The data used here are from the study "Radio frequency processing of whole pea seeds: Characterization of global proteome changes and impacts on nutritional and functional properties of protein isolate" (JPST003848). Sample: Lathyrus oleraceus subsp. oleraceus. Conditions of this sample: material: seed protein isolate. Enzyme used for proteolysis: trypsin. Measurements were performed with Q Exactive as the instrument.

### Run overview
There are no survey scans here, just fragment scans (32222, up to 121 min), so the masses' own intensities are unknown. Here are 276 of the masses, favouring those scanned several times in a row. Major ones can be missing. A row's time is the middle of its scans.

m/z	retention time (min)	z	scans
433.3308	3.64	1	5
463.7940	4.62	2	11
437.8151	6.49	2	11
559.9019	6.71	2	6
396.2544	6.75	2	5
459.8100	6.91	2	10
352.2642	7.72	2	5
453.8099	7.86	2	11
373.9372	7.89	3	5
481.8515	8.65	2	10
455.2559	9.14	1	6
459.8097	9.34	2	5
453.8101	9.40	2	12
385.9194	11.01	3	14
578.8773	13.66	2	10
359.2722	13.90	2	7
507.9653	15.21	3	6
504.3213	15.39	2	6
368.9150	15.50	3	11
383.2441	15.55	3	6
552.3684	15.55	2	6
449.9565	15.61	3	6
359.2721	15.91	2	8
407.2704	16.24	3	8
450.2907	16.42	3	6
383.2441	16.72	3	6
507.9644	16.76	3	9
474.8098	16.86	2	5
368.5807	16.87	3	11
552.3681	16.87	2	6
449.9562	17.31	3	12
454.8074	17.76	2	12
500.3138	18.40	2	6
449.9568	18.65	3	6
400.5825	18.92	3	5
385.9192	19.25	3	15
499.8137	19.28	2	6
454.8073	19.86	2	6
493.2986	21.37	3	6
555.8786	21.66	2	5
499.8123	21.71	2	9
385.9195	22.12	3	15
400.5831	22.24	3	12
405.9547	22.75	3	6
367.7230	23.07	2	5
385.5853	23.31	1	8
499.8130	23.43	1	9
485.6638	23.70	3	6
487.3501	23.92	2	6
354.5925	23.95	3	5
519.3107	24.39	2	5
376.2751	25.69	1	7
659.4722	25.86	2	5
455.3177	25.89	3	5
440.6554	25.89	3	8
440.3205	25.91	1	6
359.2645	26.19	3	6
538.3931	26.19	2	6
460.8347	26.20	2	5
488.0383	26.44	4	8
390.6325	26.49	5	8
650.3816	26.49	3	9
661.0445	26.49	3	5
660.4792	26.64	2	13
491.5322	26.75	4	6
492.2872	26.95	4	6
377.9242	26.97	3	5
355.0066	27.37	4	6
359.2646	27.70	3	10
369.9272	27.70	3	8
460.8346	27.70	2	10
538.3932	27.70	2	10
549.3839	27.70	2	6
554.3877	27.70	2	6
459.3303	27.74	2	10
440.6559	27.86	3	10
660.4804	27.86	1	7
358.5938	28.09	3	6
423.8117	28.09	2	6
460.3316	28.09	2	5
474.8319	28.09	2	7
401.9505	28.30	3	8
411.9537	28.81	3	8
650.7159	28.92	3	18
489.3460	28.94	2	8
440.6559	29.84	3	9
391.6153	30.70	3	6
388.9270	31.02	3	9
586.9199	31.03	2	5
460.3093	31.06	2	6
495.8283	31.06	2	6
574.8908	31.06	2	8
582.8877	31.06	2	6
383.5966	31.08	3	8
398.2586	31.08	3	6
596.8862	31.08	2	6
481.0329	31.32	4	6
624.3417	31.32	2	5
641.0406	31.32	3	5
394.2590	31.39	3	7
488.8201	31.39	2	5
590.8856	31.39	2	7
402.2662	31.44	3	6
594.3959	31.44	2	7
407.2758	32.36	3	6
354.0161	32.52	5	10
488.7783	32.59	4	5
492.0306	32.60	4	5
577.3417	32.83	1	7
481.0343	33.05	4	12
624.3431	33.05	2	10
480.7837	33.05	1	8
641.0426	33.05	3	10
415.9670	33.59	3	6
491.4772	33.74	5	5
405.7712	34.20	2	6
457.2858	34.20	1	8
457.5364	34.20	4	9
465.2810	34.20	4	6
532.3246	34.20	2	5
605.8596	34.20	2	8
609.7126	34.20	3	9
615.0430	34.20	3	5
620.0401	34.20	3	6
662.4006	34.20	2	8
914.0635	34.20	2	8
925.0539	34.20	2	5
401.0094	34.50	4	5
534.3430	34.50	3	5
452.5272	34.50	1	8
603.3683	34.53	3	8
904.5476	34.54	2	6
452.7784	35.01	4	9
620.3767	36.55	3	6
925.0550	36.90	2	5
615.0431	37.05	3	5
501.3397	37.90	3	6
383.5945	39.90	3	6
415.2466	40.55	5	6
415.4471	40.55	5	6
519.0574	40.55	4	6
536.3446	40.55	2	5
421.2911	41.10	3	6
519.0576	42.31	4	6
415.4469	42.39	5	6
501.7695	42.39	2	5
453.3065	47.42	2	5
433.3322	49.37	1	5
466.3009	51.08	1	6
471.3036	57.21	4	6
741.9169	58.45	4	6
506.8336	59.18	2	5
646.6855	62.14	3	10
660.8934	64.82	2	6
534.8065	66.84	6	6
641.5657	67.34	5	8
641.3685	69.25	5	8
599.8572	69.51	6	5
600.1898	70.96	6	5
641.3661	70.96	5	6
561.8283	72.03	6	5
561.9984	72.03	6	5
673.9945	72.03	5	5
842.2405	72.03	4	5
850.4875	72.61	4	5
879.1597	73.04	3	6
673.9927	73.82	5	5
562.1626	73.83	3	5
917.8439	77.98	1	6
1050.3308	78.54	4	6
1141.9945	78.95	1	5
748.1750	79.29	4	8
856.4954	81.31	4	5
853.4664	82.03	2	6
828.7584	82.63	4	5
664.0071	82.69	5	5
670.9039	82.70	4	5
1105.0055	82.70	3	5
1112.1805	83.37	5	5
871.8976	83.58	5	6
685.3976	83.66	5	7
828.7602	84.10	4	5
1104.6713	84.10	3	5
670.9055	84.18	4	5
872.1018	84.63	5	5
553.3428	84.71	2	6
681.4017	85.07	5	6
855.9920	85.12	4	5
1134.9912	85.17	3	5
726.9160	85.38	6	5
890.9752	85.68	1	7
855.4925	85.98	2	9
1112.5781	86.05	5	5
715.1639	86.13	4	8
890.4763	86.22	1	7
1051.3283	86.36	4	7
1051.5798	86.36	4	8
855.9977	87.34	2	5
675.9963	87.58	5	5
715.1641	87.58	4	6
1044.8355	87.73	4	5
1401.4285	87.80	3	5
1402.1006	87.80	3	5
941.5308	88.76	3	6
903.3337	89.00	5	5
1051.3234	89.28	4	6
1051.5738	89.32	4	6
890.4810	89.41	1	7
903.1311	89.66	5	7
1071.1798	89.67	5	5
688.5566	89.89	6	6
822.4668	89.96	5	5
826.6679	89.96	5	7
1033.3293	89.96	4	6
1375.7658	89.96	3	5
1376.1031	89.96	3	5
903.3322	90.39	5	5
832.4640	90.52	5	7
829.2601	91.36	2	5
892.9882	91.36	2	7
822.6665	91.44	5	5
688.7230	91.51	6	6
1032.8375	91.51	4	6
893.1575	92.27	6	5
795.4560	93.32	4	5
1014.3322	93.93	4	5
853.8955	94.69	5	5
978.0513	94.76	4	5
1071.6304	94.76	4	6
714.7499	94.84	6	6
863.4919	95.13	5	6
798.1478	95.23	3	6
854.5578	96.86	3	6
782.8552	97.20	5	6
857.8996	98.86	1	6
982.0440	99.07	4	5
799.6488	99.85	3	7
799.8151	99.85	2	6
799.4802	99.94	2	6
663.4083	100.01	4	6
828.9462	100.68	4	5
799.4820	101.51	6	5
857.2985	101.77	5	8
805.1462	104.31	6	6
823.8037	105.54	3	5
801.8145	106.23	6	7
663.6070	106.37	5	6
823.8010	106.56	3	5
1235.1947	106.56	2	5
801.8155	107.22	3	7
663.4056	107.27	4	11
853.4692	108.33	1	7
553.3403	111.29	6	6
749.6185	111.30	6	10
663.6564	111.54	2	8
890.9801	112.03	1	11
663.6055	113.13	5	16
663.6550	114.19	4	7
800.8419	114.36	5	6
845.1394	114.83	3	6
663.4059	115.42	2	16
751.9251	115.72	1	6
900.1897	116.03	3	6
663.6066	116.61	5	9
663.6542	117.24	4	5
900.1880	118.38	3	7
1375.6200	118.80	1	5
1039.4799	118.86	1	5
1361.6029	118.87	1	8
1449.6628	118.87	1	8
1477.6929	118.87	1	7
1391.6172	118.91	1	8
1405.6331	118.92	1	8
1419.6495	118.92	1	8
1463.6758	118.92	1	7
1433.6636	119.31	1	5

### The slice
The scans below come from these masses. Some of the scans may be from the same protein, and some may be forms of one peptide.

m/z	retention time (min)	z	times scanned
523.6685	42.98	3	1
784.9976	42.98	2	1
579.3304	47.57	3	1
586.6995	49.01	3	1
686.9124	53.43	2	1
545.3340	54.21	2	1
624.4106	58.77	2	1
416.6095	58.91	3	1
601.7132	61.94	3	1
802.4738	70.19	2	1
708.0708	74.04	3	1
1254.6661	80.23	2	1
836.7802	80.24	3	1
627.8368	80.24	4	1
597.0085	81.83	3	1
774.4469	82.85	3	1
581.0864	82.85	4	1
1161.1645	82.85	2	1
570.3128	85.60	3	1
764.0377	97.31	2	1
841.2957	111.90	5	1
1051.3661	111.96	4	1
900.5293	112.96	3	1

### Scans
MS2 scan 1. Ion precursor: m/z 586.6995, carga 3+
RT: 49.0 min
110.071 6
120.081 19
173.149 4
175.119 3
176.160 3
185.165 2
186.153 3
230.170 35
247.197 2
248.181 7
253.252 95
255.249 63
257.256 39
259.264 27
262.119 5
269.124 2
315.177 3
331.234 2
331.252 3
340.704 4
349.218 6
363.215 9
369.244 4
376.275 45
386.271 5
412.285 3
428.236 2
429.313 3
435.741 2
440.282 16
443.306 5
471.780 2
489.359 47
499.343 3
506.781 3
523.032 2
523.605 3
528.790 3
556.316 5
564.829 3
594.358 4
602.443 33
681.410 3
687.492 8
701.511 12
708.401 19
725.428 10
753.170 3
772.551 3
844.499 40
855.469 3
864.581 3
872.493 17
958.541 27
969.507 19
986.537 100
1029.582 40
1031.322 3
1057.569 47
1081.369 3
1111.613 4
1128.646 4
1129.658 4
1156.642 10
What it could be:
  (tmt)-RAPGNFNAVILK(tmt) - almost certain
Source protein: 60S ribosomal protein L18, variant 2 (KIW84_030969, A0A9D4XTS9)
Ions assigned:
* 376.275 = y1 +K(tmt)
* 489.359 = y2 +L
* 602.443 = y3 +I
* 701.511 = y4 +V
* 772.551 = y5 +A
* 386.271 = b1 +(tmt)-R
* 725.428 = b5
* 363.215 = b5(2+)
* 872.493 = b6 +F
* 986.537 = b7 +N
* 1057.569 = b8 +A
* 1156.642 = b9 +V
* 440.282 = b2-17
* 594.358 = b4-17
* 708.401 = b5-17
* 855.469 = b6-17
* 428.236 = b6-17(2+)
* 969.507 = b7-17
* 429.313 = a2
* 844.499 = a6
* 958.541 = a7
* 1029.582 = a8
* 1128.646 = a9
* 262.119 = internal NF
* 269.124 = internal PGN
* 120.081 = imm F
* 230.170 = whole tag
* 1129.658 = a9+i

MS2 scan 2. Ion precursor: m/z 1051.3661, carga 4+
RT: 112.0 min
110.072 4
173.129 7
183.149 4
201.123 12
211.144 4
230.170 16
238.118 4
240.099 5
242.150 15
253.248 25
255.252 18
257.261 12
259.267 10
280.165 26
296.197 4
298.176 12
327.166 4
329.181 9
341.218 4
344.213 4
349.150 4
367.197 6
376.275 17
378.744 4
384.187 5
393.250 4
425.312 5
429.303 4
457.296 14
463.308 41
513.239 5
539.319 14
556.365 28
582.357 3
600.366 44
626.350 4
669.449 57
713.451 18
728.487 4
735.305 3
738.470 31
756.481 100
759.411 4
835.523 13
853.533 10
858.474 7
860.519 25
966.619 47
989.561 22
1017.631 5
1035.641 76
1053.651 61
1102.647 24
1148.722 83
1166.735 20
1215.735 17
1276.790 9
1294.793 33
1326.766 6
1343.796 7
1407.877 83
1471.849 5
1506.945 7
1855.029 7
What it could be:
  (tmt)-NIVLSPLSLQLVLSIIAAGSEGPTQQQLLEFLHSK(tmt) - almost certain
Source protein: Serpin domain-containing protein (KIW84_051541, A0A9D4WMC9)
Ions assigned:
* 376.275 = y1 +K(tmt)
* 463.308 = y2 +S
* 600.366 = y3 +H
* 713.451 = y4 +L
* 860.519 = y5 +F
* 989.561 = y6 +E
* 1102.647 = y7 +L
* 1215.735 = y8 +L
* 1343.796 = y9 +Q
* 1471.849 = y10 +Q
* 1855.029 = y14
* 344.213 = b1 +(tmt)-N
* 457.296 = b2 +I
* 556.365 = b3 +V
* 669.449 = b4 +L
* 756.481 = b5 +S
* 853.533 = b6 +P
* 966.619 = b7 +L
* 1053.651 = b8 +S
* 1166.735 = b9 +L
* 1294.793 = b10 +Q
* 1407.877 = b11 +L
* 1506.945 = b12 +V
* 582.357 = y3-18
* 1326.766 = y9-17
* 738.470 = b5-18
* 835.523 = b6-18
* 1035.641 = b8-18
* 1148.722 = b9-18
* 1276.790 = b10-18
* 429.303 = a2
* 728.487 = a5
* 173.129 = internal LS-28
* 183.149 = internal PL-28
* 201.123 = internal LS
* 211.144 = internal PL
* 242.150 = internal LQ
* 280.165 = internal LSP-18
* 298.176 = internal LSP
* 327.166 = internal PTQ
* 329.181 = internal SLQ
* 341.218 = internal QLV
* 384.187 = internal GPTQ
* 539.319 = internal PLSLQ
* 110.072 = imm H
* 230.170 = whole tag

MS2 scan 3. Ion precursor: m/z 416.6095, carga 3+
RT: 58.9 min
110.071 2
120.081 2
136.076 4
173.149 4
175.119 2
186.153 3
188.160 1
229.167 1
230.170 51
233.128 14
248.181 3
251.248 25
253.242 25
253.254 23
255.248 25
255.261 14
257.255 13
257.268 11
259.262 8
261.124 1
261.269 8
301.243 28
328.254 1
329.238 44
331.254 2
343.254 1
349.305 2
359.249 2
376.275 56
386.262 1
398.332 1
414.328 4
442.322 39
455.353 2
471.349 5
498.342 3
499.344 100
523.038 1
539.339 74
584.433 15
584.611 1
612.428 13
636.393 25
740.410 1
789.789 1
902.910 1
What it could be:
  (tmt)-VLGLPYK(tmt) - almost certain
Source protein: Serpin domain-containing protein (KIW84_051541, A0A9D4WMC9)
Ions assigned:
* 376.275 = y1 +K(tmt)
* 539.339 = y2 +Y
* 636.393 = y3 +P
* 329.238 = b1 +(tmt)-V
* 442.322 = b2 +L
* 499.344 = b3 +G
* 612.428 = b4 +L
* 359.249 = y1-17
* 301.243 = a1
* 414.328 = a2
* 471.349 = a3
* 584.433 = a4
* 233.128 = internal PY-28
* 261.124 = internal PY
* 136.076 = imm Y
* 230.170 = whole tag

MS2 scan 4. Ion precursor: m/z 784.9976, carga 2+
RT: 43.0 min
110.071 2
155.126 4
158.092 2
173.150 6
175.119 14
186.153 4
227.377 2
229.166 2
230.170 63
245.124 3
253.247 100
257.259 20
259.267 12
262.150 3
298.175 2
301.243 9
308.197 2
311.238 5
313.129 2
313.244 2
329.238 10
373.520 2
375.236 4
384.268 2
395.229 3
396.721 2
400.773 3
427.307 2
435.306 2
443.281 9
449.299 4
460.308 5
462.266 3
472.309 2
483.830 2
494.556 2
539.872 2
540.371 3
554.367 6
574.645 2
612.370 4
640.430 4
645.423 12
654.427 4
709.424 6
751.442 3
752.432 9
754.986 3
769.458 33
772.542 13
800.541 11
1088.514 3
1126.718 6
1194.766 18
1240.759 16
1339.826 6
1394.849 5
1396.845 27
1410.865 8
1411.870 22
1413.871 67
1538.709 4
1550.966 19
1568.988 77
What it could be:
  (tmt)-VNK(tmt)PPLSLSR - almost certain
Source protein: a variant or close relative of 60S ribosomal protein L18, variant 2 (KIW84_030969, A0A9D4XTS9)
Ions assigned:
* 175.119 = y1 +R
* 262.150 = y2 +S
* 375.236 = y3 +L
* 462.266 = y4 +S
* 769.458 = y7 +PPL
* 1126.718 = y8 +K(tmt)
* 1240.759 = y9 +N
* 329.238 = b1 +(tmt)-V
* 443.281 = b2 +N
* 800.541 = b3 +K(tmt)
* 554.367 = b6(2+) +PPL
* 1194.766 = b7 +S
* 654.427 = b8(2+) +L
* 158.092 = y1-17
* 245.124 = y2-17
* 751.442 = y7-18
* 752.432 = y7-17
* 612.370 = y9-17(2+)
* 645.423 = b8-18(2+)
* 301.243 = a1
* 772.542 = a3
* 1568.988 = p
* 298.175 = internal PLS
* 308.197 = internal PPL
* 395.229 = internal PPLS
* 230.170 = whole tag

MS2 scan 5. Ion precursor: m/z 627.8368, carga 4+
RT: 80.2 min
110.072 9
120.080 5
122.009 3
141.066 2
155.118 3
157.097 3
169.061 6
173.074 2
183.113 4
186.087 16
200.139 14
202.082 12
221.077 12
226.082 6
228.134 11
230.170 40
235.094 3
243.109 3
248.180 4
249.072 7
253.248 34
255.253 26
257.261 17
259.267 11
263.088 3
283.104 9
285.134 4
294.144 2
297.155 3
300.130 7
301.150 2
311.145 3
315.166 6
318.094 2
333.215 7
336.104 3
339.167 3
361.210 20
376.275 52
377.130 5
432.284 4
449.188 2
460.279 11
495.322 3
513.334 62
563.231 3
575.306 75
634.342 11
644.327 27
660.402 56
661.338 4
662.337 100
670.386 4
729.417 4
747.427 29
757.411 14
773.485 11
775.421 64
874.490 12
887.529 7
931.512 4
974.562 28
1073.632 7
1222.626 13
What it could be:
  [+229.1629]-MVDSLVGQNLC[+45.9877]VSNIFHK[+229.1629] - highly likely
Source protein: Serpin domain-containing protein (KIW84_051541, A0A9D4WMC9)
Ions assigned:
* 376.275 = y1 +K[+229.1629]
* 513.334 = y2 +H
* 660.402 = y3 +F
* 773.485 = y4 +I
* 887.529 = y5 +N
* 974.562 = y6 +S
* 1073.632 = y7 +V
* 1222.626 = y8 +C[+45.9877]
* 361.210 = b1 +[+229.1629]-M
* 460.279 = b2 +V
* 575.306 = b3 +D
* 662.337 = b4 +S
* 775.421 = b5 +L
* 874.490 = b6 +V
* 931.512 = b7 +G
* 495.322 = y2-18
* 644.327 = b4-18
* 757.411 = b5-18
* 333.215 = a1
* 432.284 = a2
* 634.342 = a4
* 747.427 = a5
* 157.097 = internal VG
* 186.087 = internal GQ
* 200.139 = internal NL-28
* 202.082 = internal SN
* 221.077 = internal C[+45.9877]V-28
* 228.134 = internal NL
* 235.094 = internal LC[+45.9877]-28
* 243.109 = internal QN
* 249.072 = internal C[+45.9877]V
* 263.088 = internal LC[+45.9877]
* 285.134 = internal FH
* 297.155 = internal SNI-18
* 300.130 = internal GQN
* 301.150 = internal VSN
* 315.166 = internal SNI
* 318.094 = internal C[+45.9877]VS-18
* 336.104 = internal C[+45.9877]VS
* 377.130 = internal NLC[+45.9877]
* 449.188 = internal LC[+45.9877]VS
* 110.072 = imm H
* 120.080 = imm F
* 230.170 = whole tag

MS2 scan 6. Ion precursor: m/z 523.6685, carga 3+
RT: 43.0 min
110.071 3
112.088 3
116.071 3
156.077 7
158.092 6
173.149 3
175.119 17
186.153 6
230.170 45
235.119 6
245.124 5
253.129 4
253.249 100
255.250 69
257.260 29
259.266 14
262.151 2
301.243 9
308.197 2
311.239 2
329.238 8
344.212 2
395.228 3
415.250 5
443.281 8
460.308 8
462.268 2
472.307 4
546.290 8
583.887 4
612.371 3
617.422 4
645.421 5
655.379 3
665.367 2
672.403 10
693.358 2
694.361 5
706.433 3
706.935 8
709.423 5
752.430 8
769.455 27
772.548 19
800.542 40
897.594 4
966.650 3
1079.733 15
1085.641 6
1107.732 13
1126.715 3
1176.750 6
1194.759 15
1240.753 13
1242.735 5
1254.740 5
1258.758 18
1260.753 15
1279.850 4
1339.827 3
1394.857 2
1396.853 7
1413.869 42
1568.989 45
The same neutral mass as scan 4, in a different charge state and at about the same time. Shared peaks include that scan's b3, b7, y1, y2, y4, y7, y8 and y9.
What it could be:
  (tmt)-VNK(tmt)PPLSLSR - almost certain
Source protein: a variant or close relative of 60S ribosomal protein L18, variant 2 (KIW84_030969, A0A9D4XTS9)
Ions assigned:
* 175.119 = y1 +R
* 262.151 = y2 +S
* 462.268 = y4 +SL
* 672.403 = y6 +PL
* 769.455 = y7 +P
* 1126.715 = y8 +K(tmt)
* 1240.753 = y9 +N
* 329.238 = b1 +(tmt)-V
* 443.281 = b2 +N
* 800.542 = b3 +K(tmt)
* 897.594 = b4 +P
* 1107.732 = b6 +PL
* 1194.759 = b7 +S
* 158.092 = y1-17
* 245.124 = y2-17
* 655.379 = y6-17
* 752.430 = y7-17
* 612.371 = y9-17(2+)
* 1176.750 = b7-18
* 645.421 = b8-18(2+)
* 301.243 = a1
* 772.548 = a3
* 1079.733 = a6
* 1568.989 = p
* 308.197 = internal PPL
* 395.228 = internal PPLS
* 112.088 = imm R-17
* 230.170 = whole tag

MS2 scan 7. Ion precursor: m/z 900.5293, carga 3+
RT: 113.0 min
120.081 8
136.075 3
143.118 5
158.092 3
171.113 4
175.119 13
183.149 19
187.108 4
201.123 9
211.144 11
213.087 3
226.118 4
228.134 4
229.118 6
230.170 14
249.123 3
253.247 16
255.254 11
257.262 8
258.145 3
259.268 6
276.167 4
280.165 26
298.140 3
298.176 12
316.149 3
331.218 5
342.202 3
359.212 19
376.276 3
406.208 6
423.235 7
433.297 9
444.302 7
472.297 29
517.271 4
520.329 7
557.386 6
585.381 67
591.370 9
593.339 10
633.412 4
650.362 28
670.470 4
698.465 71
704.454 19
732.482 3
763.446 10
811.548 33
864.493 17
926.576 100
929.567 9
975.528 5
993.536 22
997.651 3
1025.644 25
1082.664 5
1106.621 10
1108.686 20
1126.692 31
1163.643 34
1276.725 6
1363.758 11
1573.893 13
What it could be:
  (tmt)-ELLLLDVTPLSLGIETLGGIFTR - almost certain
Source protein: Heat shock 70 kDa protein, mitochondrial (HSP1, P37900)
Ions assigned:
* 175.119 = y1 +R
* 276.167 = y2 +T
* 423.235 = y3 +F
* 593.339 = y5 +GI
* 650.362 = y6 +G
* 763.446 = y7 +L
* 864.493 = y8 +T
* 993.536 = y9 +E
* 1106.621 = y10 +I
* 1163.643 = y11 +G
* 1276.725 = y12 +L
* 1363.758 = y13 +S
* 1573.893 = y15 +PL
* 359.212 = b1 +(tmt)-E
* 472.297 = b2 +L
* 585.381 = b3 +L
* 698.465 = b4 +L
* 811.548 = b5 +L
* 926.576 = b6 +D
* 1025.644 = b7 +V
* 1126.692 = b8 +T
* 158.092 = y1-17
* 406.208 = y3-17
* 975.528 = y9-18
* 1108.686 = b8-18
* 331.218 = a1
* 444.302 = a2
* 557.386 = a3
* 670.470 = a4
* 997.651 = a7
* 143.118 = internal LG-28
* 171.113 = internal LG
* 183.149 = internal PL-28
* 201.123 = internal VT
* 211.144 = internal PL
* 228.134 = internal LGG
* 229.118 = internal LD
* 249.123 = internal FT
* 258.145 = internal SLG
* 280.165 = internal VTP-18
* 298.140 = internal DVT-18
* 298.176 = internal VTP
* 316.149 = internal DVT
* 342.202 = internal LLD
* 120.081 = imm F
* 230.170 = whole tag

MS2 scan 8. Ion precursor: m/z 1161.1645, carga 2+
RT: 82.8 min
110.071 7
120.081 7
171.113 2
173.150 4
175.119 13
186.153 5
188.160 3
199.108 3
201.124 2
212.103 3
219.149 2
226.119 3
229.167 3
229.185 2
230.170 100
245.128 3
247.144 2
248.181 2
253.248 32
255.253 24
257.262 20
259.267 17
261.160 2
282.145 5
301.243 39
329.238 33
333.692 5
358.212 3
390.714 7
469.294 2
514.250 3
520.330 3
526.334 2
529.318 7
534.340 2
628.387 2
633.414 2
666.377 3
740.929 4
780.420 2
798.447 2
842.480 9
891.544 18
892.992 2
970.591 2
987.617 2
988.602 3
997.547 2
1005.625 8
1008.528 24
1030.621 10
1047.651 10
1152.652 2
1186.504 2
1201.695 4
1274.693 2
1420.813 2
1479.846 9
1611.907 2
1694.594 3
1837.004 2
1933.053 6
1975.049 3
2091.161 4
What it could be:
  (tmt)-VPTTVDFVADRPFLFVIR - highly likely
Source protein: Serpin domain-containing protein (KIW84_051541, A0A9D4WMC9)
Ions assigned:
* 175.119 = y1 +R
* 534.340 = y4 +FVI
* 891.544 = y7 +PFL
* 1047.651 = y8 +R
* 1479.846 = y12
* 329.238 = b1 +(tmt)-V
* 628.387 = b4 +PTT
* 842.480 = b6 +VD
* 1274.693 = b10
* 1030.621 = y8-17
* 301.243 = a1
* 1152.652 = p-17(2+)
* 358.212 = internal PFL
* 514.250 = internal PTTVD
* 120.081 = imm F
* 230.170 = whole tag

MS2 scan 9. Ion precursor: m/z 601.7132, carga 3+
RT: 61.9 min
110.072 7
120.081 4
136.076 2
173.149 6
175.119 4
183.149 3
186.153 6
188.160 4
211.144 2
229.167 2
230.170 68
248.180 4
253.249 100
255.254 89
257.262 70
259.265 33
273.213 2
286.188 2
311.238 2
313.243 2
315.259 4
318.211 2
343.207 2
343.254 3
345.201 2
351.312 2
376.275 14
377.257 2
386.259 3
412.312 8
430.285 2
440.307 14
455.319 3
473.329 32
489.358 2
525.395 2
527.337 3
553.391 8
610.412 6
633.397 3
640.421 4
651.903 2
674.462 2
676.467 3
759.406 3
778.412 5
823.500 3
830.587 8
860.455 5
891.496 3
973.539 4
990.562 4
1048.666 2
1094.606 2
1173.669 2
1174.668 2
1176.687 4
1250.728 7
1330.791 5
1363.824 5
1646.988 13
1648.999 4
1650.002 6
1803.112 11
What it could be:
  [+229.1629]-PLLGC[+45.9877]TIK[+229.1629]PK[+229.1629] - about even
  [+229.1629]-PILGC[+45.9877]TIK[+229.1629]PK[+229.1629] - about even
Source protein: Ribulose bisphosphate carboxylase large chain (rbcL, P04717)
Ions assigned for the first candidate:
* 376.275 = y1 +K[+229.1629]
* 473.329 = y2 +P
* 830.587 = y3 +K[+229.1629]
* 1250.728 = y7
* 1363.824 = y8 +L
* 440.307 = b2 +[+229.1629]-PL
* 553.391 = b3 +L
* 610.412 = b4 +G
* 759.406 = b5 +C[+45.9877]
* 860.455 = b6 +T
* 973.539 = b7 +I
* 1330.791 = b8 +K[+229.1629]
* 455.319 = y2-18
* 1176.687 = y6-17
* 412.312 = a2
* 525.395 = a3
* 1803.112 = p
* 230.170 = whole tag

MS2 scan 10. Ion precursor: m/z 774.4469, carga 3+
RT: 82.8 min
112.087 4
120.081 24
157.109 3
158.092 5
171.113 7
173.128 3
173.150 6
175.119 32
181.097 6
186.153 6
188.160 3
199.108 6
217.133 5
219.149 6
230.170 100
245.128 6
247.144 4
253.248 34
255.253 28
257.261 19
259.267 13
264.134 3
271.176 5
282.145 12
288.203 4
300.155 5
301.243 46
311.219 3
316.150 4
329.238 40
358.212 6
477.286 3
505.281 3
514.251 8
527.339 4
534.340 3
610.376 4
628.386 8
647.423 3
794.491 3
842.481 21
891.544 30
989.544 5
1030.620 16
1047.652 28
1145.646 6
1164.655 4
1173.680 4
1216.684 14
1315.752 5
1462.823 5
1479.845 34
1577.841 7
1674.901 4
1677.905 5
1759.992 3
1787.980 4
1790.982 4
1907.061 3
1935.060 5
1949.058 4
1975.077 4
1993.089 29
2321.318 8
The same neutral mass as scan 8, in a different charge state and at about the same time. Shared peaks include scan 8's b1, b4, b6, y1, y4, y7, y8 and y12.
What it could be:
  (tmt)-VPTTVDFVADRPFLFVIR - almost certain
Source protein: Serpin domain-containing protein (KIW84_051541, A0A9D4WMC9)
Ions assigned:
* 175.119 = y1 +R
* 288.203 = y2 +I
* 534.340 = y4 +FV
* 647.423 = y5 +L
* 794.491 = y6 +F
* 891.544 = y7 +P
* 1047.652 = y8 +R
* 1479.845 = y12
* 1993.089 = y17
* 329.238 = b1 +(tmt)-V
* 527.339 = b3 +PT
* 628.386 = b4 +T
* 842.481 = b6 +VD
* 989.544 = b7 +F
* 1674.901 = b13
* 1787.980 = b14 +L
* 1935.060 = b15 +F
* 157.109 = y1-18
* 158.092 = y1-17
* 271.176 = y2-17
* 1030.620 = y8-17
* 1145.646 = y9-17
* 1216.684 = y10-17
* 1315.752 = y11-17
* 1462.823 = y12-17
* 1577.841 = y13-17
* 1975.077 = y17-18
* 610.376 = b4-18
* 301.243 = a1
* 1759.992 = a14
* 1907.061 = a15
* 2321.318 = p
* 171.113 = internal VA
* 181.097 = internal PT-18
* 199.108 = internal PT
* 217.133 = internal PF-28
* 219.149 = internal FV-28
* 245.128 = internal PF
* 247.144 = internal FV
* 282.145 = internal PTT-18
* 300.155 = internal PTT
* 316.150 = internal TVD
* 358.212 = internal PFL
* 505.281 = internal PFLF
* 514.251 = internal PTTVD
* 112.087 = imm R-17
* 120.081 = imm F
* 230.170 = whole tag

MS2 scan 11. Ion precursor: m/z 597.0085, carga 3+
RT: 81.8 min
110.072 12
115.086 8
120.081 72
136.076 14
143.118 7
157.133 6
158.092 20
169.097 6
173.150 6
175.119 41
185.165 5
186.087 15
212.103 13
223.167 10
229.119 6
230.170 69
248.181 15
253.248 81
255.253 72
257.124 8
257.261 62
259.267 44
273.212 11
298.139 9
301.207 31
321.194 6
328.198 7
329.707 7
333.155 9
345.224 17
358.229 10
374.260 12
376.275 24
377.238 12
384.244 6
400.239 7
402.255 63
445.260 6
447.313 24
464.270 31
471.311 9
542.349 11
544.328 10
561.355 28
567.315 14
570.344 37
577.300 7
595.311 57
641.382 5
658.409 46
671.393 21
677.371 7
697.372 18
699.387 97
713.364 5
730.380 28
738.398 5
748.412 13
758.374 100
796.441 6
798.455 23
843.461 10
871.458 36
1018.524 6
What it could be:
  (tmt)-FSMYIFLPNAK(tmt) - almost certain
Source protein: Serpin domain-containing protein (KIW84_051541, A0A9D4WMC9)
Ions assigned:
* 376.275 = y1 +K(tmt)
* 447.313 = y2 +A
* 561.355 = y3 +N
* 658.409 = y4 +P
* 329.707 = y4(2+)
* 377.238 = b1 +(tmt)-F
* 464.270 = b2 +S
* 595.311 = b3 +M
* 758.374 = b4 +Y
* 871.458 = b5 +I
* 1018.524 = b6 +F
* 544.328 = y3-17
* 641.382 = y4-17
* 321.194 = y4-17(2+)
* 577.300 = b3-18
* 567.315 = a3
* 730.380 = a4
* 843.461 = a5
* 120.081 = imm F
* 136.076 = imm Y
* 230.170 = whole tag

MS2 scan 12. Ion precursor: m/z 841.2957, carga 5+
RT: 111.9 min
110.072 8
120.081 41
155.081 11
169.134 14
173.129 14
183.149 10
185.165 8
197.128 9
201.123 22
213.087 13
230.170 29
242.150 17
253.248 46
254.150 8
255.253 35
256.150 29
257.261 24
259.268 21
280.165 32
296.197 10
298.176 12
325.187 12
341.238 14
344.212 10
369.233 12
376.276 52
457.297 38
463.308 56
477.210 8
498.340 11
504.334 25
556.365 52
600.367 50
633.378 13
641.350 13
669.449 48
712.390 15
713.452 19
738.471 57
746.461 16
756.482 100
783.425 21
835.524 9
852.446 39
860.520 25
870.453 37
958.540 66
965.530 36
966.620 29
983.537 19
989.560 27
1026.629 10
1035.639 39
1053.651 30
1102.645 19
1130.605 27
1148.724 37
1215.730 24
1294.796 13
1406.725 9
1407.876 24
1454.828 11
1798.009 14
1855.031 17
The same neutral mass as scan 2, in a different charge state and at about the same time. Recurring here: that scan's y2, y3, y4, y5, y6, y7, y8 and y14.
What it could be:
  (tmt)-NIVLSPLSLQLVLSIIAAGSEGPTQQQLLEFLHSK(tmt) - almost certain
Source protein: Serpin domain-containing protein (KIW84_051541, A0A9D4WMC9)
Ions assigned:
* 376.276 = y1 +K(tmt)
* 463.308 = y2 +S
* 600.367 = y3 +H
* 713.452 = y4 +L
* 860.520 = y5 +F
* 989.560 = y6 +E
* 1102.645 = y7 +L
* 1215.730 = y8 +L
* 1798.009 = y13
* 1855.031 = y14 +G
* 1454.828 = y25(2+)
* 344.212 = b1 +(tmt)-N
* 457.297 = b2 +I
* 556.365 = b3 +V
* 669.449 = b4 +L
* 756.482 = b5 +S
* 966.620 = b7 +PL
* 1053.651 = b8 +S
* 1294.796 = b10 +LQ
* 1407.876 = b11 +L
* 983.537 = y15-18(2+)
* 738.471 = b5-18
* 835.524 = b6-18
* 1035.639 = b8-18
* 1148.724 = b9-18
* 155.081 = internal GP
* 173.129 = internal LS-28
* 201.123 = internal LS
* 242.150 = internal LQ
* 280.165 = internal LSP-18
* 298.176 = internal LSP
* 110.072 = imm H
* 120.081 = imm F
* 230.170 = whole tag
Probable second peptide in the scan: (tmt)-TFYAASIFFEILNQFGPVQPDLEQK(tmt), 4+, precursor 840.96. Ions: y2 504.334, y3 633.378, b3 641.350, b4 712.390, y4 746.461, b5 783.425, b6 870.453, y6 958.540, b8 1130.605, b10 1406.725

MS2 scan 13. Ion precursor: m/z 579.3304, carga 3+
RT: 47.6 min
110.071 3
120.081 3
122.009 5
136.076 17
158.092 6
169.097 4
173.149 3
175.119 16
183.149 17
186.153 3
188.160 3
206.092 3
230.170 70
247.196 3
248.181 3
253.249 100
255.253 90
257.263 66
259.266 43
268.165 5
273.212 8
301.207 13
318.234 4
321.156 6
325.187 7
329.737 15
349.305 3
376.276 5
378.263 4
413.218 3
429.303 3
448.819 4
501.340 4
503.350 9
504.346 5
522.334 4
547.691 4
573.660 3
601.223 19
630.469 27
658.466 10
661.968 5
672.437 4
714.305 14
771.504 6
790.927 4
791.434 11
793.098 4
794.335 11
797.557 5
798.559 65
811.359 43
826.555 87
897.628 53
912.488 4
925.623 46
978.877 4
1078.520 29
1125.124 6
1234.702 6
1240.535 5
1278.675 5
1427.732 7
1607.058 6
What it could be:
  [+229.1629]-AK[+229.1629]PAVPIGGC[+45.9877]YR - highly likely
Source protein: Glucose-1-phosphate adenylyltransferase (KIW84_050524, A0A9D4WIQ9)
Ions assigned:
* 175.119 = y1 +R
* 601.223 = y5
* 714.305 = y6 +I
* 811.359 = y7 +P
* 1078.520 = y10 +PAV
* 301.207 = b1 +[+229.1629]-A
* 658.466 = b2 +K[+229.1629]
* 329.737 = b2(2+)
* 378.263 = b3(2+) +P
* 826.555 = b4 +A
* 925.623 = b5 +V
* 158.092 = y1-17
* 321.156 = y2-17
* 794.335 = y7-17
* 273.212 = a1
* 630.469 = a2
* 798.559 = a4
* 897.628 = a5
* 573.660 = p-17(3+)
* 268.165 = internal PAV
* 325.187 = internal PIGG
* 136.076 = imm Y
* 230.170 = whole tag

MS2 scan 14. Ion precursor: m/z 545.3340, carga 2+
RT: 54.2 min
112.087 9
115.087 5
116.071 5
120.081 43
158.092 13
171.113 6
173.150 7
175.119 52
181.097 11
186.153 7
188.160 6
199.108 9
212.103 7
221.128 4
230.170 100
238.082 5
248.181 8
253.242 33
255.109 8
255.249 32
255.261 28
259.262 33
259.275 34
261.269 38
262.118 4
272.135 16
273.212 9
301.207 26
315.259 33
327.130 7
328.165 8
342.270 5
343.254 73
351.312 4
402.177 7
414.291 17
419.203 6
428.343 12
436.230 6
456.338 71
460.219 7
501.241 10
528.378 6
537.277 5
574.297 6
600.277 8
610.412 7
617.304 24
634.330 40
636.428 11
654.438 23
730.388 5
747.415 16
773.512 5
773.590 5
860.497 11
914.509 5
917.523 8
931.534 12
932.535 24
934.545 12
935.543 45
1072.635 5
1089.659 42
What it could be:
  (tmt)-LIPTFNR - almost certain
Source protein: Protein groES (KIW84_073325, A0A9D4VQW3)
Ions assigned:
* 175.119 = y1 +R
* 436.230 = y3 +FN
* 537.277 = y4 +T
* 634.330 = y5 +P
* 747.415 = y6 +I
* 343.254 = b1 +(tmt)-L
* 456.338 = b2 +I
* 654.438 = b4 +PT
* 158.092 = y1-17
* 272.135 = y2-17
* 419.203 = y3-17
* 617.304 = y5-17
* 730.388 = y6-17
* 636.428 = b4-18
* 315.259 = a1
* 428.343 = a2
* 1089.659 = p
* 460.219 = internal PTFN
* 112.087 = imm R-17
* 120.081 = imm F
* 230.170 = whole tag

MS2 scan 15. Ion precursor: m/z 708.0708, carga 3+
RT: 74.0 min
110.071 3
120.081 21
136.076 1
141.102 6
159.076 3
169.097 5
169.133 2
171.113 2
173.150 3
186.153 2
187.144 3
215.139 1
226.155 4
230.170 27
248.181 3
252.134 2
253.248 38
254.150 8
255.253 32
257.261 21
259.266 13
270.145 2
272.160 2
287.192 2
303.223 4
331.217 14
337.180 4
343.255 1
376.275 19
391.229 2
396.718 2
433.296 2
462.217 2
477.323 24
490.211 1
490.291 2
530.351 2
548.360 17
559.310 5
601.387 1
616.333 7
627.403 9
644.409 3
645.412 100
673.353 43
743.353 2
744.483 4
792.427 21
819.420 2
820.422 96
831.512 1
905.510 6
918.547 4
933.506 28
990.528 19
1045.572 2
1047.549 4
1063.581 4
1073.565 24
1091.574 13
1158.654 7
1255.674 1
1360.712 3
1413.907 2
What it could be:
  (tmt)-TPMGGFLGTLSSVPATK(tmt) - almost certain
Source protein: Aspartate transaminase aat1 (KIW84_020062, A0A9D4Y404)
Ions assigned:
* 376.275 = y1 +K(tmt)
* 477.323 = y2 +T
* 548.360 = y3 +A
* 645.412 = y4 +P
* 744.483 = y5 +V
* 831.512 = y6 +S
* 918.547 = y7 +S
* 331.217 = b1 +(tmt)-T
* 559.310 = b3 +PM
* 616.333 = b4 +G
* 673.353 = b5 +G
* 820.422 = b6 +F
* 933.506 = b7 +L
* 990.528 = b8 +G
* 1091.574 = b9 +T
* 530.351 = y3-18
* 627.403 = y4-18
* 1073.565 = b9-18
* 1360.712 = b12-18
* 303.223 = a1
* 792.427 = a6
* 905.510 = a7
* 1063.581 = a9
* 141.102 = internal PA-28
* 159.076 = internal GT
* 169.097 = internal PA
* 171.113 = internal LG
* 187.144 = internal TL-28
* 215.139 = internal TL
* 252.134 = internal PAT-18
* 254.150 = internal LGT-18
* 270.145 = internal PAT
* 272.160 = internal LGT
* 490.211 = internal PMGGF
* 120.081 = imm F
* 230.170 = whole tag

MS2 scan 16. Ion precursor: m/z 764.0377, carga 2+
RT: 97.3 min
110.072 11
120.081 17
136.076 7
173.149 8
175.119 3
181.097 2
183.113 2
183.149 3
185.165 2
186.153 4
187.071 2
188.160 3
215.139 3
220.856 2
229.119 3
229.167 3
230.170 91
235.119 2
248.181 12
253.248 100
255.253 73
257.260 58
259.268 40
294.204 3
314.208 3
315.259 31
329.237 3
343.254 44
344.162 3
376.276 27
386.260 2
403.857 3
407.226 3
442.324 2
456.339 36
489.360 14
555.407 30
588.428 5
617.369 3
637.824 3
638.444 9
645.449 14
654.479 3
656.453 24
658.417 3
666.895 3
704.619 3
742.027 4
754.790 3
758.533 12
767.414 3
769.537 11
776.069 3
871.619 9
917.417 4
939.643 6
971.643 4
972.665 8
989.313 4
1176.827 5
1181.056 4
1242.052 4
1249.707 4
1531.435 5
What it could be:
  (tmt)-ILVTLLGVLK(tmt) - almost certain
Source protein: Aspartate transaminase aat1 (KIW84_020062, A0A9D4Y404)
Ions assigned:
* 376.276 = y1 +K(tmt)
* 489.360 = y2 +L
* 588.428 = y3 +V
* 645.449 = y4 +G
* 758.533 = y5 +L
* 871.619 = y6 +L
* 972.665 = y7 +T
* 343.254 = b1 +(tmt)-I
* 456.339 = b2 +L
* 555.407 = b3 +V
* 656.453 = b4 +T
* 769.537 = b5 +L
* 939.643 = b7 +LG
* 638.444 = b4-18
* 315.259 = a1
* 314.208 = internal LVT
* 230.170 = whole tag

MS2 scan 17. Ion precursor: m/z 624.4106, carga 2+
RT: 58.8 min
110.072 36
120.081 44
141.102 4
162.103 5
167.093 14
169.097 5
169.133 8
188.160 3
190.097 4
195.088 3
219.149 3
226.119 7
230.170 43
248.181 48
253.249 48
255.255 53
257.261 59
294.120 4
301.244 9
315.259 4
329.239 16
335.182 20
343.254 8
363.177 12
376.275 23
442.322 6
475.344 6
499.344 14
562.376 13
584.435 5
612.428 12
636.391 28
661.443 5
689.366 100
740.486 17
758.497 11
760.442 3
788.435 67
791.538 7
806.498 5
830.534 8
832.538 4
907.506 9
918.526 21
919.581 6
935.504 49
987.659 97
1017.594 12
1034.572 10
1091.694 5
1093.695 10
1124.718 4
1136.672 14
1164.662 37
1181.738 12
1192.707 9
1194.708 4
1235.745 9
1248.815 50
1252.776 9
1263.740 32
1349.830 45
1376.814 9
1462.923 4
The same neutral mass as scan 3, in a different charge state and at about the same time. Shared peaks include that scan's b1, b2, b3, b4, y1 and y3.
What it could be:
  (tmt)-VLGLPYK(tmt) - highly likely
Source protein: Serpin domain-containing protein (KIW84_051541, A0A9D4WMC9)
Ions assigned:
* 376.275 = y1 +K(tmt)
* 636.391 = y3 +PY
* 806.498 = y5 +GL
* 919.581 = y6 +L
* 329.239 = b1 +(tmt)-V
* 442.322 = b2 +L
* 499.344 = b3 +G
* 612.428 = b4 +L
* 301.244 = a1
* 584.435 = a4
* 230.170 = whole tag

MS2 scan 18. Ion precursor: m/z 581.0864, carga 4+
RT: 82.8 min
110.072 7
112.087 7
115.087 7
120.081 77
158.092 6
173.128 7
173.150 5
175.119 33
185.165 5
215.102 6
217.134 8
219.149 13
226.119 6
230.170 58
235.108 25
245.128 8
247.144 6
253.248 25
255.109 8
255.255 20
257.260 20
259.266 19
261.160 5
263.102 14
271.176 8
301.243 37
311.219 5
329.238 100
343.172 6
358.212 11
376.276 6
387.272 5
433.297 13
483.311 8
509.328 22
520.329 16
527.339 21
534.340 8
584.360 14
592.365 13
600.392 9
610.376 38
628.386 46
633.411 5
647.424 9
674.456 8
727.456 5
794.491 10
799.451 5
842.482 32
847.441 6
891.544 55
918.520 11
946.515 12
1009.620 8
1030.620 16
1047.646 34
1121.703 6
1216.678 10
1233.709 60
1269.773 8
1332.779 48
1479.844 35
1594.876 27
Same neutral mass as scan 8, in a different charge state and at about the same time. Recurring here: that scan's b1, b4, b6, y1, y4, y7, y8 and y12.
What it could be:
  (tmt)-VPTTVDFVADRPFLFVIR - almost certain
Source protein: Serpin domain-containing protein (KIW84_051541, A0A9D4WMC9)
Ions assigned:
* 175.119 = y1 +R
* 387.272 = y3 +VI
* 534.340 = y4 +F
* 647.424 = y5 +L
* 794.491 = y6 +F
* 891.544 = y7 +P
* 1047.646 = y8 +R
* 1233.709 = y10 +AD
* 1332.779 = y11 +V
* 1479.844 = y12 +F
* 1594.876 = y13 +D
* 329.238 = b1 +(tmt)-V
* 527.339 = b3 +PT
* 628.386 = b4 +T
* 727.456 = b5 +V
* 842.482 = b6 +D
* 158.092 = y1-17
* 271.176 = y2-17
* 1030.620 = y8-17
* 1216.678 = y10-17
* 509.328 = b3-18
* 610.376 = b4-18
* 301.243 = a1
* 600.392 = a4
* 215.102 = internal VD
* 217.134 = internal PF-28
* 219.149 = internal FV-28
* 235.108 = internal DF-28
* 245.128 = internal PF
* 247.144 = internal FV
* 261.160 = internal FL
* 263.102 = internal DF
* 343.172 = internal ADR
* 358.212 = internal PFL
* 112.087 = imm R-17
* 120.081 = imm F
* 230.170 = whole tag

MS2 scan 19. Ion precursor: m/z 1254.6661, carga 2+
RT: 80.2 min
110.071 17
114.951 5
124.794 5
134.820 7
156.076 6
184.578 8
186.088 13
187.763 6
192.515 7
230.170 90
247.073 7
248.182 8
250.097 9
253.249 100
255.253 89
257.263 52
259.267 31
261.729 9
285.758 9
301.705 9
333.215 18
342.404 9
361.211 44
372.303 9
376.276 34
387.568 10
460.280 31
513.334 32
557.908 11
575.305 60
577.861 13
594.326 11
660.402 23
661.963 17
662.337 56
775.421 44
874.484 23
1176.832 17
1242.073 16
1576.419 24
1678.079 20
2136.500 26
The same neutral mass as scan 5, at another charge and at about the same time. The peaks in common include scan 5's b2, b3, b4, b5, b6, y1, y2 and y3.
What it could be:
  [+229.1629]-MVDSLVGQNLC[+45.9877]VSNIFHK[+229.1629] - highly likely
Source protein: Serpin domain-containing protein (KIW84_051541, A0A9D4WMC9)
Ions assigned:
* 376.276 = y1 +K[+229.1629]
* 513.334 = y2 +H
* 660.402 = y3 +F
* 361.211 = b1 +[+229.1629]-M
* 460.280 = b2 +V
* 575.305 = b3 +D
* 662.337 = b4 +S
* 775.421 = b5 +L
* 874.484 = b6 +V
* 333.215 = a1
* 110.071 = imm H
* 230.170 = whole tag

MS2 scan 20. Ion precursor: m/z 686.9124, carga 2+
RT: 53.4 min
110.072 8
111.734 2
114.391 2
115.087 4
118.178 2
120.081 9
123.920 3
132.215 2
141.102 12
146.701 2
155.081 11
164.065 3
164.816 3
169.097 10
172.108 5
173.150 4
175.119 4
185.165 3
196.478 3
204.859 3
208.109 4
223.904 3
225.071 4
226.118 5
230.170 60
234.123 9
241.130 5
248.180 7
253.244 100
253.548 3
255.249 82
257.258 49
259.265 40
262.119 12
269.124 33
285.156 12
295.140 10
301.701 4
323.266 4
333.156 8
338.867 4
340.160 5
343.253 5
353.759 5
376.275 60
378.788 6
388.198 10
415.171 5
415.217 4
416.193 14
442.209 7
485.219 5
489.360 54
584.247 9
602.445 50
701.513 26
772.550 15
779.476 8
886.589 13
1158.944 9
Compared with scan 1, the neutral mass is about 385.27 Da lighter. Shared peaks include that scan's y1, y2, y3, y4 and y5. Moved by the same mass: that scan's b5 to 340.160 (b4 here).
What it could be:
  APGNFNAVILK(tmt) - almost certain
Source protein: 60S ribosomal protein L18, variant 2 (KIW84_030969, A0A9D4XTS9)
Ions assigned:
* 376.275 = y1 +K(tmt)
* 489.360 = y2 +L
* 602.445 = y3 +I
* 701.513 = y4 +V
* 772.550 = y5 +A
* 886.589 = y6 +N
* 169.097 = b2 +AP
* 226.118 = b3 +G
* 340.160 = b4 +N
* 208.109 = b3-18
* 584.247 = b6-17
* 141.102 = a2
* 269.124 = internal PGN
* 285.156 = internal NAV
* 333.156 = internal FNA
* 416.193 = internal PGNF
* 120.081 = imm F
* 230.170 = whole tag

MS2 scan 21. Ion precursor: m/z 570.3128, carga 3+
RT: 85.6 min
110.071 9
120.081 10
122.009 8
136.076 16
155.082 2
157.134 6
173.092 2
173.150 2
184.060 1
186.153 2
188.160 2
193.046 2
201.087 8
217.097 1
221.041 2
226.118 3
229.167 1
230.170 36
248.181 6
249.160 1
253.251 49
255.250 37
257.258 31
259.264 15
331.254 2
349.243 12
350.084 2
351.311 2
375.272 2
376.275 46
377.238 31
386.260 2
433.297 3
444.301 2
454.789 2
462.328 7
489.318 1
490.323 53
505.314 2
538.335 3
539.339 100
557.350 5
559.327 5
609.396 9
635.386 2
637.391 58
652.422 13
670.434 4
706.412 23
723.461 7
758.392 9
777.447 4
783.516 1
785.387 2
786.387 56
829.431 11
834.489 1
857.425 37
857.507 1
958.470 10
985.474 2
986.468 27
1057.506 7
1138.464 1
What it could be:
  [+229.1629]-FLFC[+45.9877]AEAIYK[+229.1629] - highly likely
Source protein: Ribulose bisphosphate carboxylase large chain (rbcL, P04717)
Ions assigned:
* 376.275 = y1 +K[+229.1629]
* 539.339 = y2 +Y
* 652.422 = y3 +I
* 723.461 = y4 +A
* 377.238 = b1 +[+229.1629]-F
* 490.323 = b2 +L
* 637.391 = b3 +F
* 786.387 = b4 +C[+45.9877]
* 857.425 = b5 +A
* 986.468 = b6 +E
* 1057.506 = b7 +A
* 834.489 = y5-18
* 349.243 = a1
* 462.328 = a2
* 609.396 = a3
* 758.392 = a4
* 829.431 = a5
* 958.470 = a6
* 173.092 = internal AE-28
* 193.046 = internal C[+45.9877]A-28
* 201.087 = internal AE
* 221.041 = internal C[+45.9877]A
* 350.084 = internal C[+45.9877]AE
* 120.081 = imm F
* 136.076 = imm Y
* 230.170 = whole tag

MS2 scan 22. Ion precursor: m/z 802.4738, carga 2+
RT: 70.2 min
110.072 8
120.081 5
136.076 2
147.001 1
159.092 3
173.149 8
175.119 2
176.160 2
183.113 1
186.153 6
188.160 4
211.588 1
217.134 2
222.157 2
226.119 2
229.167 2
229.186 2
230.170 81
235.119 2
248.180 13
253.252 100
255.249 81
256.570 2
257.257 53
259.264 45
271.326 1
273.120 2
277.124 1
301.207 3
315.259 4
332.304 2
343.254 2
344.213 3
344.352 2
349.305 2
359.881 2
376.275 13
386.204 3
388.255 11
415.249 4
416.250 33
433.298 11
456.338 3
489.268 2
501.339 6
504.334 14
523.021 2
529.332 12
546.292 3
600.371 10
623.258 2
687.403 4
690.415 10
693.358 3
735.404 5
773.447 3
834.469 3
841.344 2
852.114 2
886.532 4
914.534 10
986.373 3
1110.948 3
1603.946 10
What it could be:
  (tmt)-WIASNLWAGK(tmt) - almost certain
Source protein: Protein STRICTOSIDINE SYNTHASE-LIKE 10 (KIW84_032596, A0A9D4XUP5)
Ions assigned:
* 376.275 = y1 +K(tmt)
* 433.298 = y2 +G
* 504.334 = y3 +A
* 690.415 = y4 +W
* 416.250 = b1 +(tmt)-W
* 529.332 = b2 +I
* 600.371 = b3 +A
* 687.403 = b4 +S
* 914.534 = b6 +NL
* 388.255 = a1
* 501.339 = a2
* 886.532 = a6
* 1603.946 = p
* 273.120 = internal ASN
* 386.204 = internal IASN
* 159.092 = imm W
* 230.170 = whole tag

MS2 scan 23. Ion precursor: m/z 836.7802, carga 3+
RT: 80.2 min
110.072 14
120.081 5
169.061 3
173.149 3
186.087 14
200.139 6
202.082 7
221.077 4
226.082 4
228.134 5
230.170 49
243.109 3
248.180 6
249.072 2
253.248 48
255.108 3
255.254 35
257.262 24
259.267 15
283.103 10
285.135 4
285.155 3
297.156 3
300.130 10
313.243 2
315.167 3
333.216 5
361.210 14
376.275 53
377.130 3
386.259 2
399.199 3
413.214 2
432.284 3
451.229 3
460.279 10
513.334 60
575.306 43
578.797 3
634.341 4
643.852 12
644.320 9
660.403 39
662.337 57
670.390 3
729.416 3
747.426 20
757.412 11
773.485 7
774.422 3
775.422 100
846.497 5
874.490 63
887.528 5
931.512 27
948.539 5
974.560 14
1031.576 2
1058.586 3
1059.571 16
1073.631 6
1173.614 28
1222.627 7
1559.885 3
Same neutral mass as scan 5, in a different charge state and at about the same time. Recurring here: that scan's y1, y2, y3, y4, y5, y6, y7 and y8.
What it could be:
  [+229.1629]-MVDSLVGQNLC[+45.9877]VSNIFHK[+229.1629] - highly likely
Source protein: Serpin domain-containing protein (KIW84_051541, A0A9D4WMC9)
Ions assigned:
* 376.275 = y1 +K[+229.1629]
* 513.334 = y2 +H
* 660.403 = y3 +F
* 773.485 = y4 +I
* 887.528 = y5 +N
* 974.560 = y6 +S
* 1073.631 = y7 +V
* 1222.627 = y8 +C[+45.9877]
* 361.210 = b1 +[+229.1629]-M
* 460.279 = b2 +V
* 575.306 = b3 +D
* 662.337 = b4 +S
* 775.422 = b5 +L
* 874.490 = b6 +V
* 931.512 = b7 +G
* 1059.571 = b8 +Q
* 1173.614 = b9 +N
* 757.412 = b5-18
* 333.216 = a1
* 432.284 = a2
* 634.341 = a4
* 747.426 = a5
* 846.497 = a6
* 1031.576 = a8
* 186.087 = internal GQ
* 200.139 = internal NL-28
* 202.082 = internal SN
* 221.077 = internal C[+45.9877]V-28
* 228.134 = internal NL
* 243.109 = internal QN
* 249.072 = internal C[+45.9877]V
* 285.135 = internal FH
* 285.155 = internal VGQ
* 297.156 = internal SNI-18
* 300.130 = internal GQN
* 315.167 = internal SNI
* 377.130 = internal NLC[+45.9877]
* 399.199 = internal VGQN
* 413.214 = internal GQNL
* 110.072 = imm H
* 120.081 = imm F
* 230.170 = whole tag

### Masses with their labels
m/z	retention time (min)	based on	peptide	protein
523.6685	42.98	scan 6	(tmt)-VNK(tmt)PPLSLSR	a variant or close relative of 60S ribosomal protein L18, variant 2 (A0A9D4XTS9)
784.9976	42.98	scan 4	(tmt)-VNK(tmt)PPLSLSR	a variant or close relative of 60S ribosomal protein L18, variant 2 (A0A9D4XTS9)
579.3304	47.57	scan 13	[+229.1629]-AK[+229.1629]PAVPIGGC[+45.9877]YR	Glucose-1-phosphate adenylyltransferase (A0A9D4WIQ9)
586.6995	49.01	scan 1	(tmt)-RAPGNFNAVILK(tmt)	60S ribosomal protein L18, variant 2 (A0A9D4XTS9)
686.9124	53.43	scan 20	APGNFNAVILK(tmt)	60S ribosomal protein L18, variant 2 (A0A9D4XTS9)
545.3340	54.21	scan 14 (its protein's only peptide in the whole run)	(tmt)-LIPTFNR	Protein groES (A0A9D4VQW3) (rests on one peptide)
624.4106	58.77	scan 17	(tmt)-VLGLPYK(tmt)	Serpin domain-containing protein (A0A9D4WMC9)
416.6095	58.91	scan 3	(tmt)-VLGLPYK(tmt)	Serpin domain-containing protein (A0A9D4WMC9)
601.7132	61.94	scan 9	[+229.1629]-PLLGC[+45.9877]TIK[+229.1629]PK[+229.1629] (I or L uncertain)	rbcL
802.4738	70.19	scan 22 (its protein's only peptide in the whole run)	(tmt)-WIASNLWAGK(tmt)	Protein STRICTOSIDINE SYNTHASE-LIKE 10 (A0A9D4XUP5) (rests on one peptide)
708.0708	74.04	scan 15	(tmt)-TPMGGFLGTLSSVPATK(tmt)	Aspartate transaminase aat1 (A0A9D4Y404)
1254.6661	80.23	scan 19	[+229.1629]-MVDSLVGQNLC[+45.9877]VSNIFHK[+229.1629]	Serpin domain-containing protein (A0A9D4WMC9)
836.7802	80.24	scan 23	[+229.1629]-MVDSLVGQNLC[+45.9877]VSNIFHK[+229.1629]	Serpin domain-containing protein (A0A9D4WMC9)
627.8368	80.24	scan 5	[+229.1629]-MVDSLVGQNLC[+45.9877]VSNIFHK[+229.1629]	Serpin domain-containing protein (A0A9D4WMC9)
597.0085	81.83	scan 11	(tmt)-FSMYIFLPNAK(tmt)	Serpin domain-containing protein (A0A9D4WMC9)
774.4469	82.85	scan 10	(tmt)-VPTTVDFVADRPFLFVIR	Serpin domain-containing protein (A0A9D4WMC9)
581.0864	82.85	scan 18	(tmt)-VPTTVDFVADRPFLFVIR	Serpin domain-containing protein (A0A9D4WMC9)
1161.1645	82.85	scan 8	(tmt)-VPTTVDFVADRPFLFVIR	Serpin domain-containing protein (A0A9D4WMC9)
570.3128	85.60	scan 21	[+229.1629]-FLFC[+45.9877]AEAIYK[+229.1629]	rbcL
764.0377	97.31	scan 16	(tmt)-ILVTLLGVLK(tmt)	Aspartate transaminase aat1 (A0A9D4Y404)
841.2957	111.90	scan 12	(tmt)-NIVLSPLSLQLVLSIIAAGSEGPTQQQLLEFLHSK(tmt)	Serpin domain-containing protein (A0A9D4WMC9)
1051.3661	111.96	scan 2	(tmt)-NIVLSPLSLQLVLSIIAAGSEGPTQQQLLEFLHSK(tmt)	Serpin domain-containing protein (A0A9D4WMC9)
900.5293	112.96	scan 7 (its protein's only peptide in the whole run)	(tmt)-ELLLLDVTPLSLGIETLGGIFTR	HSP1 (rests on one peptide)

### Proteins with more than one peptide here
- Scans 1, 4, 6 and 20: 3 peptides of 60S ribosomal protein L18, variant 2 (KIW84_030969, A0A9D4XTS9) or of its close relatives.
- Scans 2, 3, 5, 8, 10, 11, 12, 17, 18, 19 and 23: 5 peptides of Serpin domain-containing protein (KIW84_051541, A0A9D4WMC9). These scans cover residues 31-65, 221-227, 235-245, 310-327 and 354-371 of its 390 residues.
- Scans 9 and 21: 2 peptides of Ribulose bisphosphate carboxylase large chain (rbcL, P04717). These scans cover residues 168-177 and 218-227 of its 475 residues.
- Scans 15 and 16: 2 peptides of Aspartate transaminase aat1 (KIW84_020062, A0A9D4Y404). These scans cover residues 24-40 and 371-380 of its 406 residues.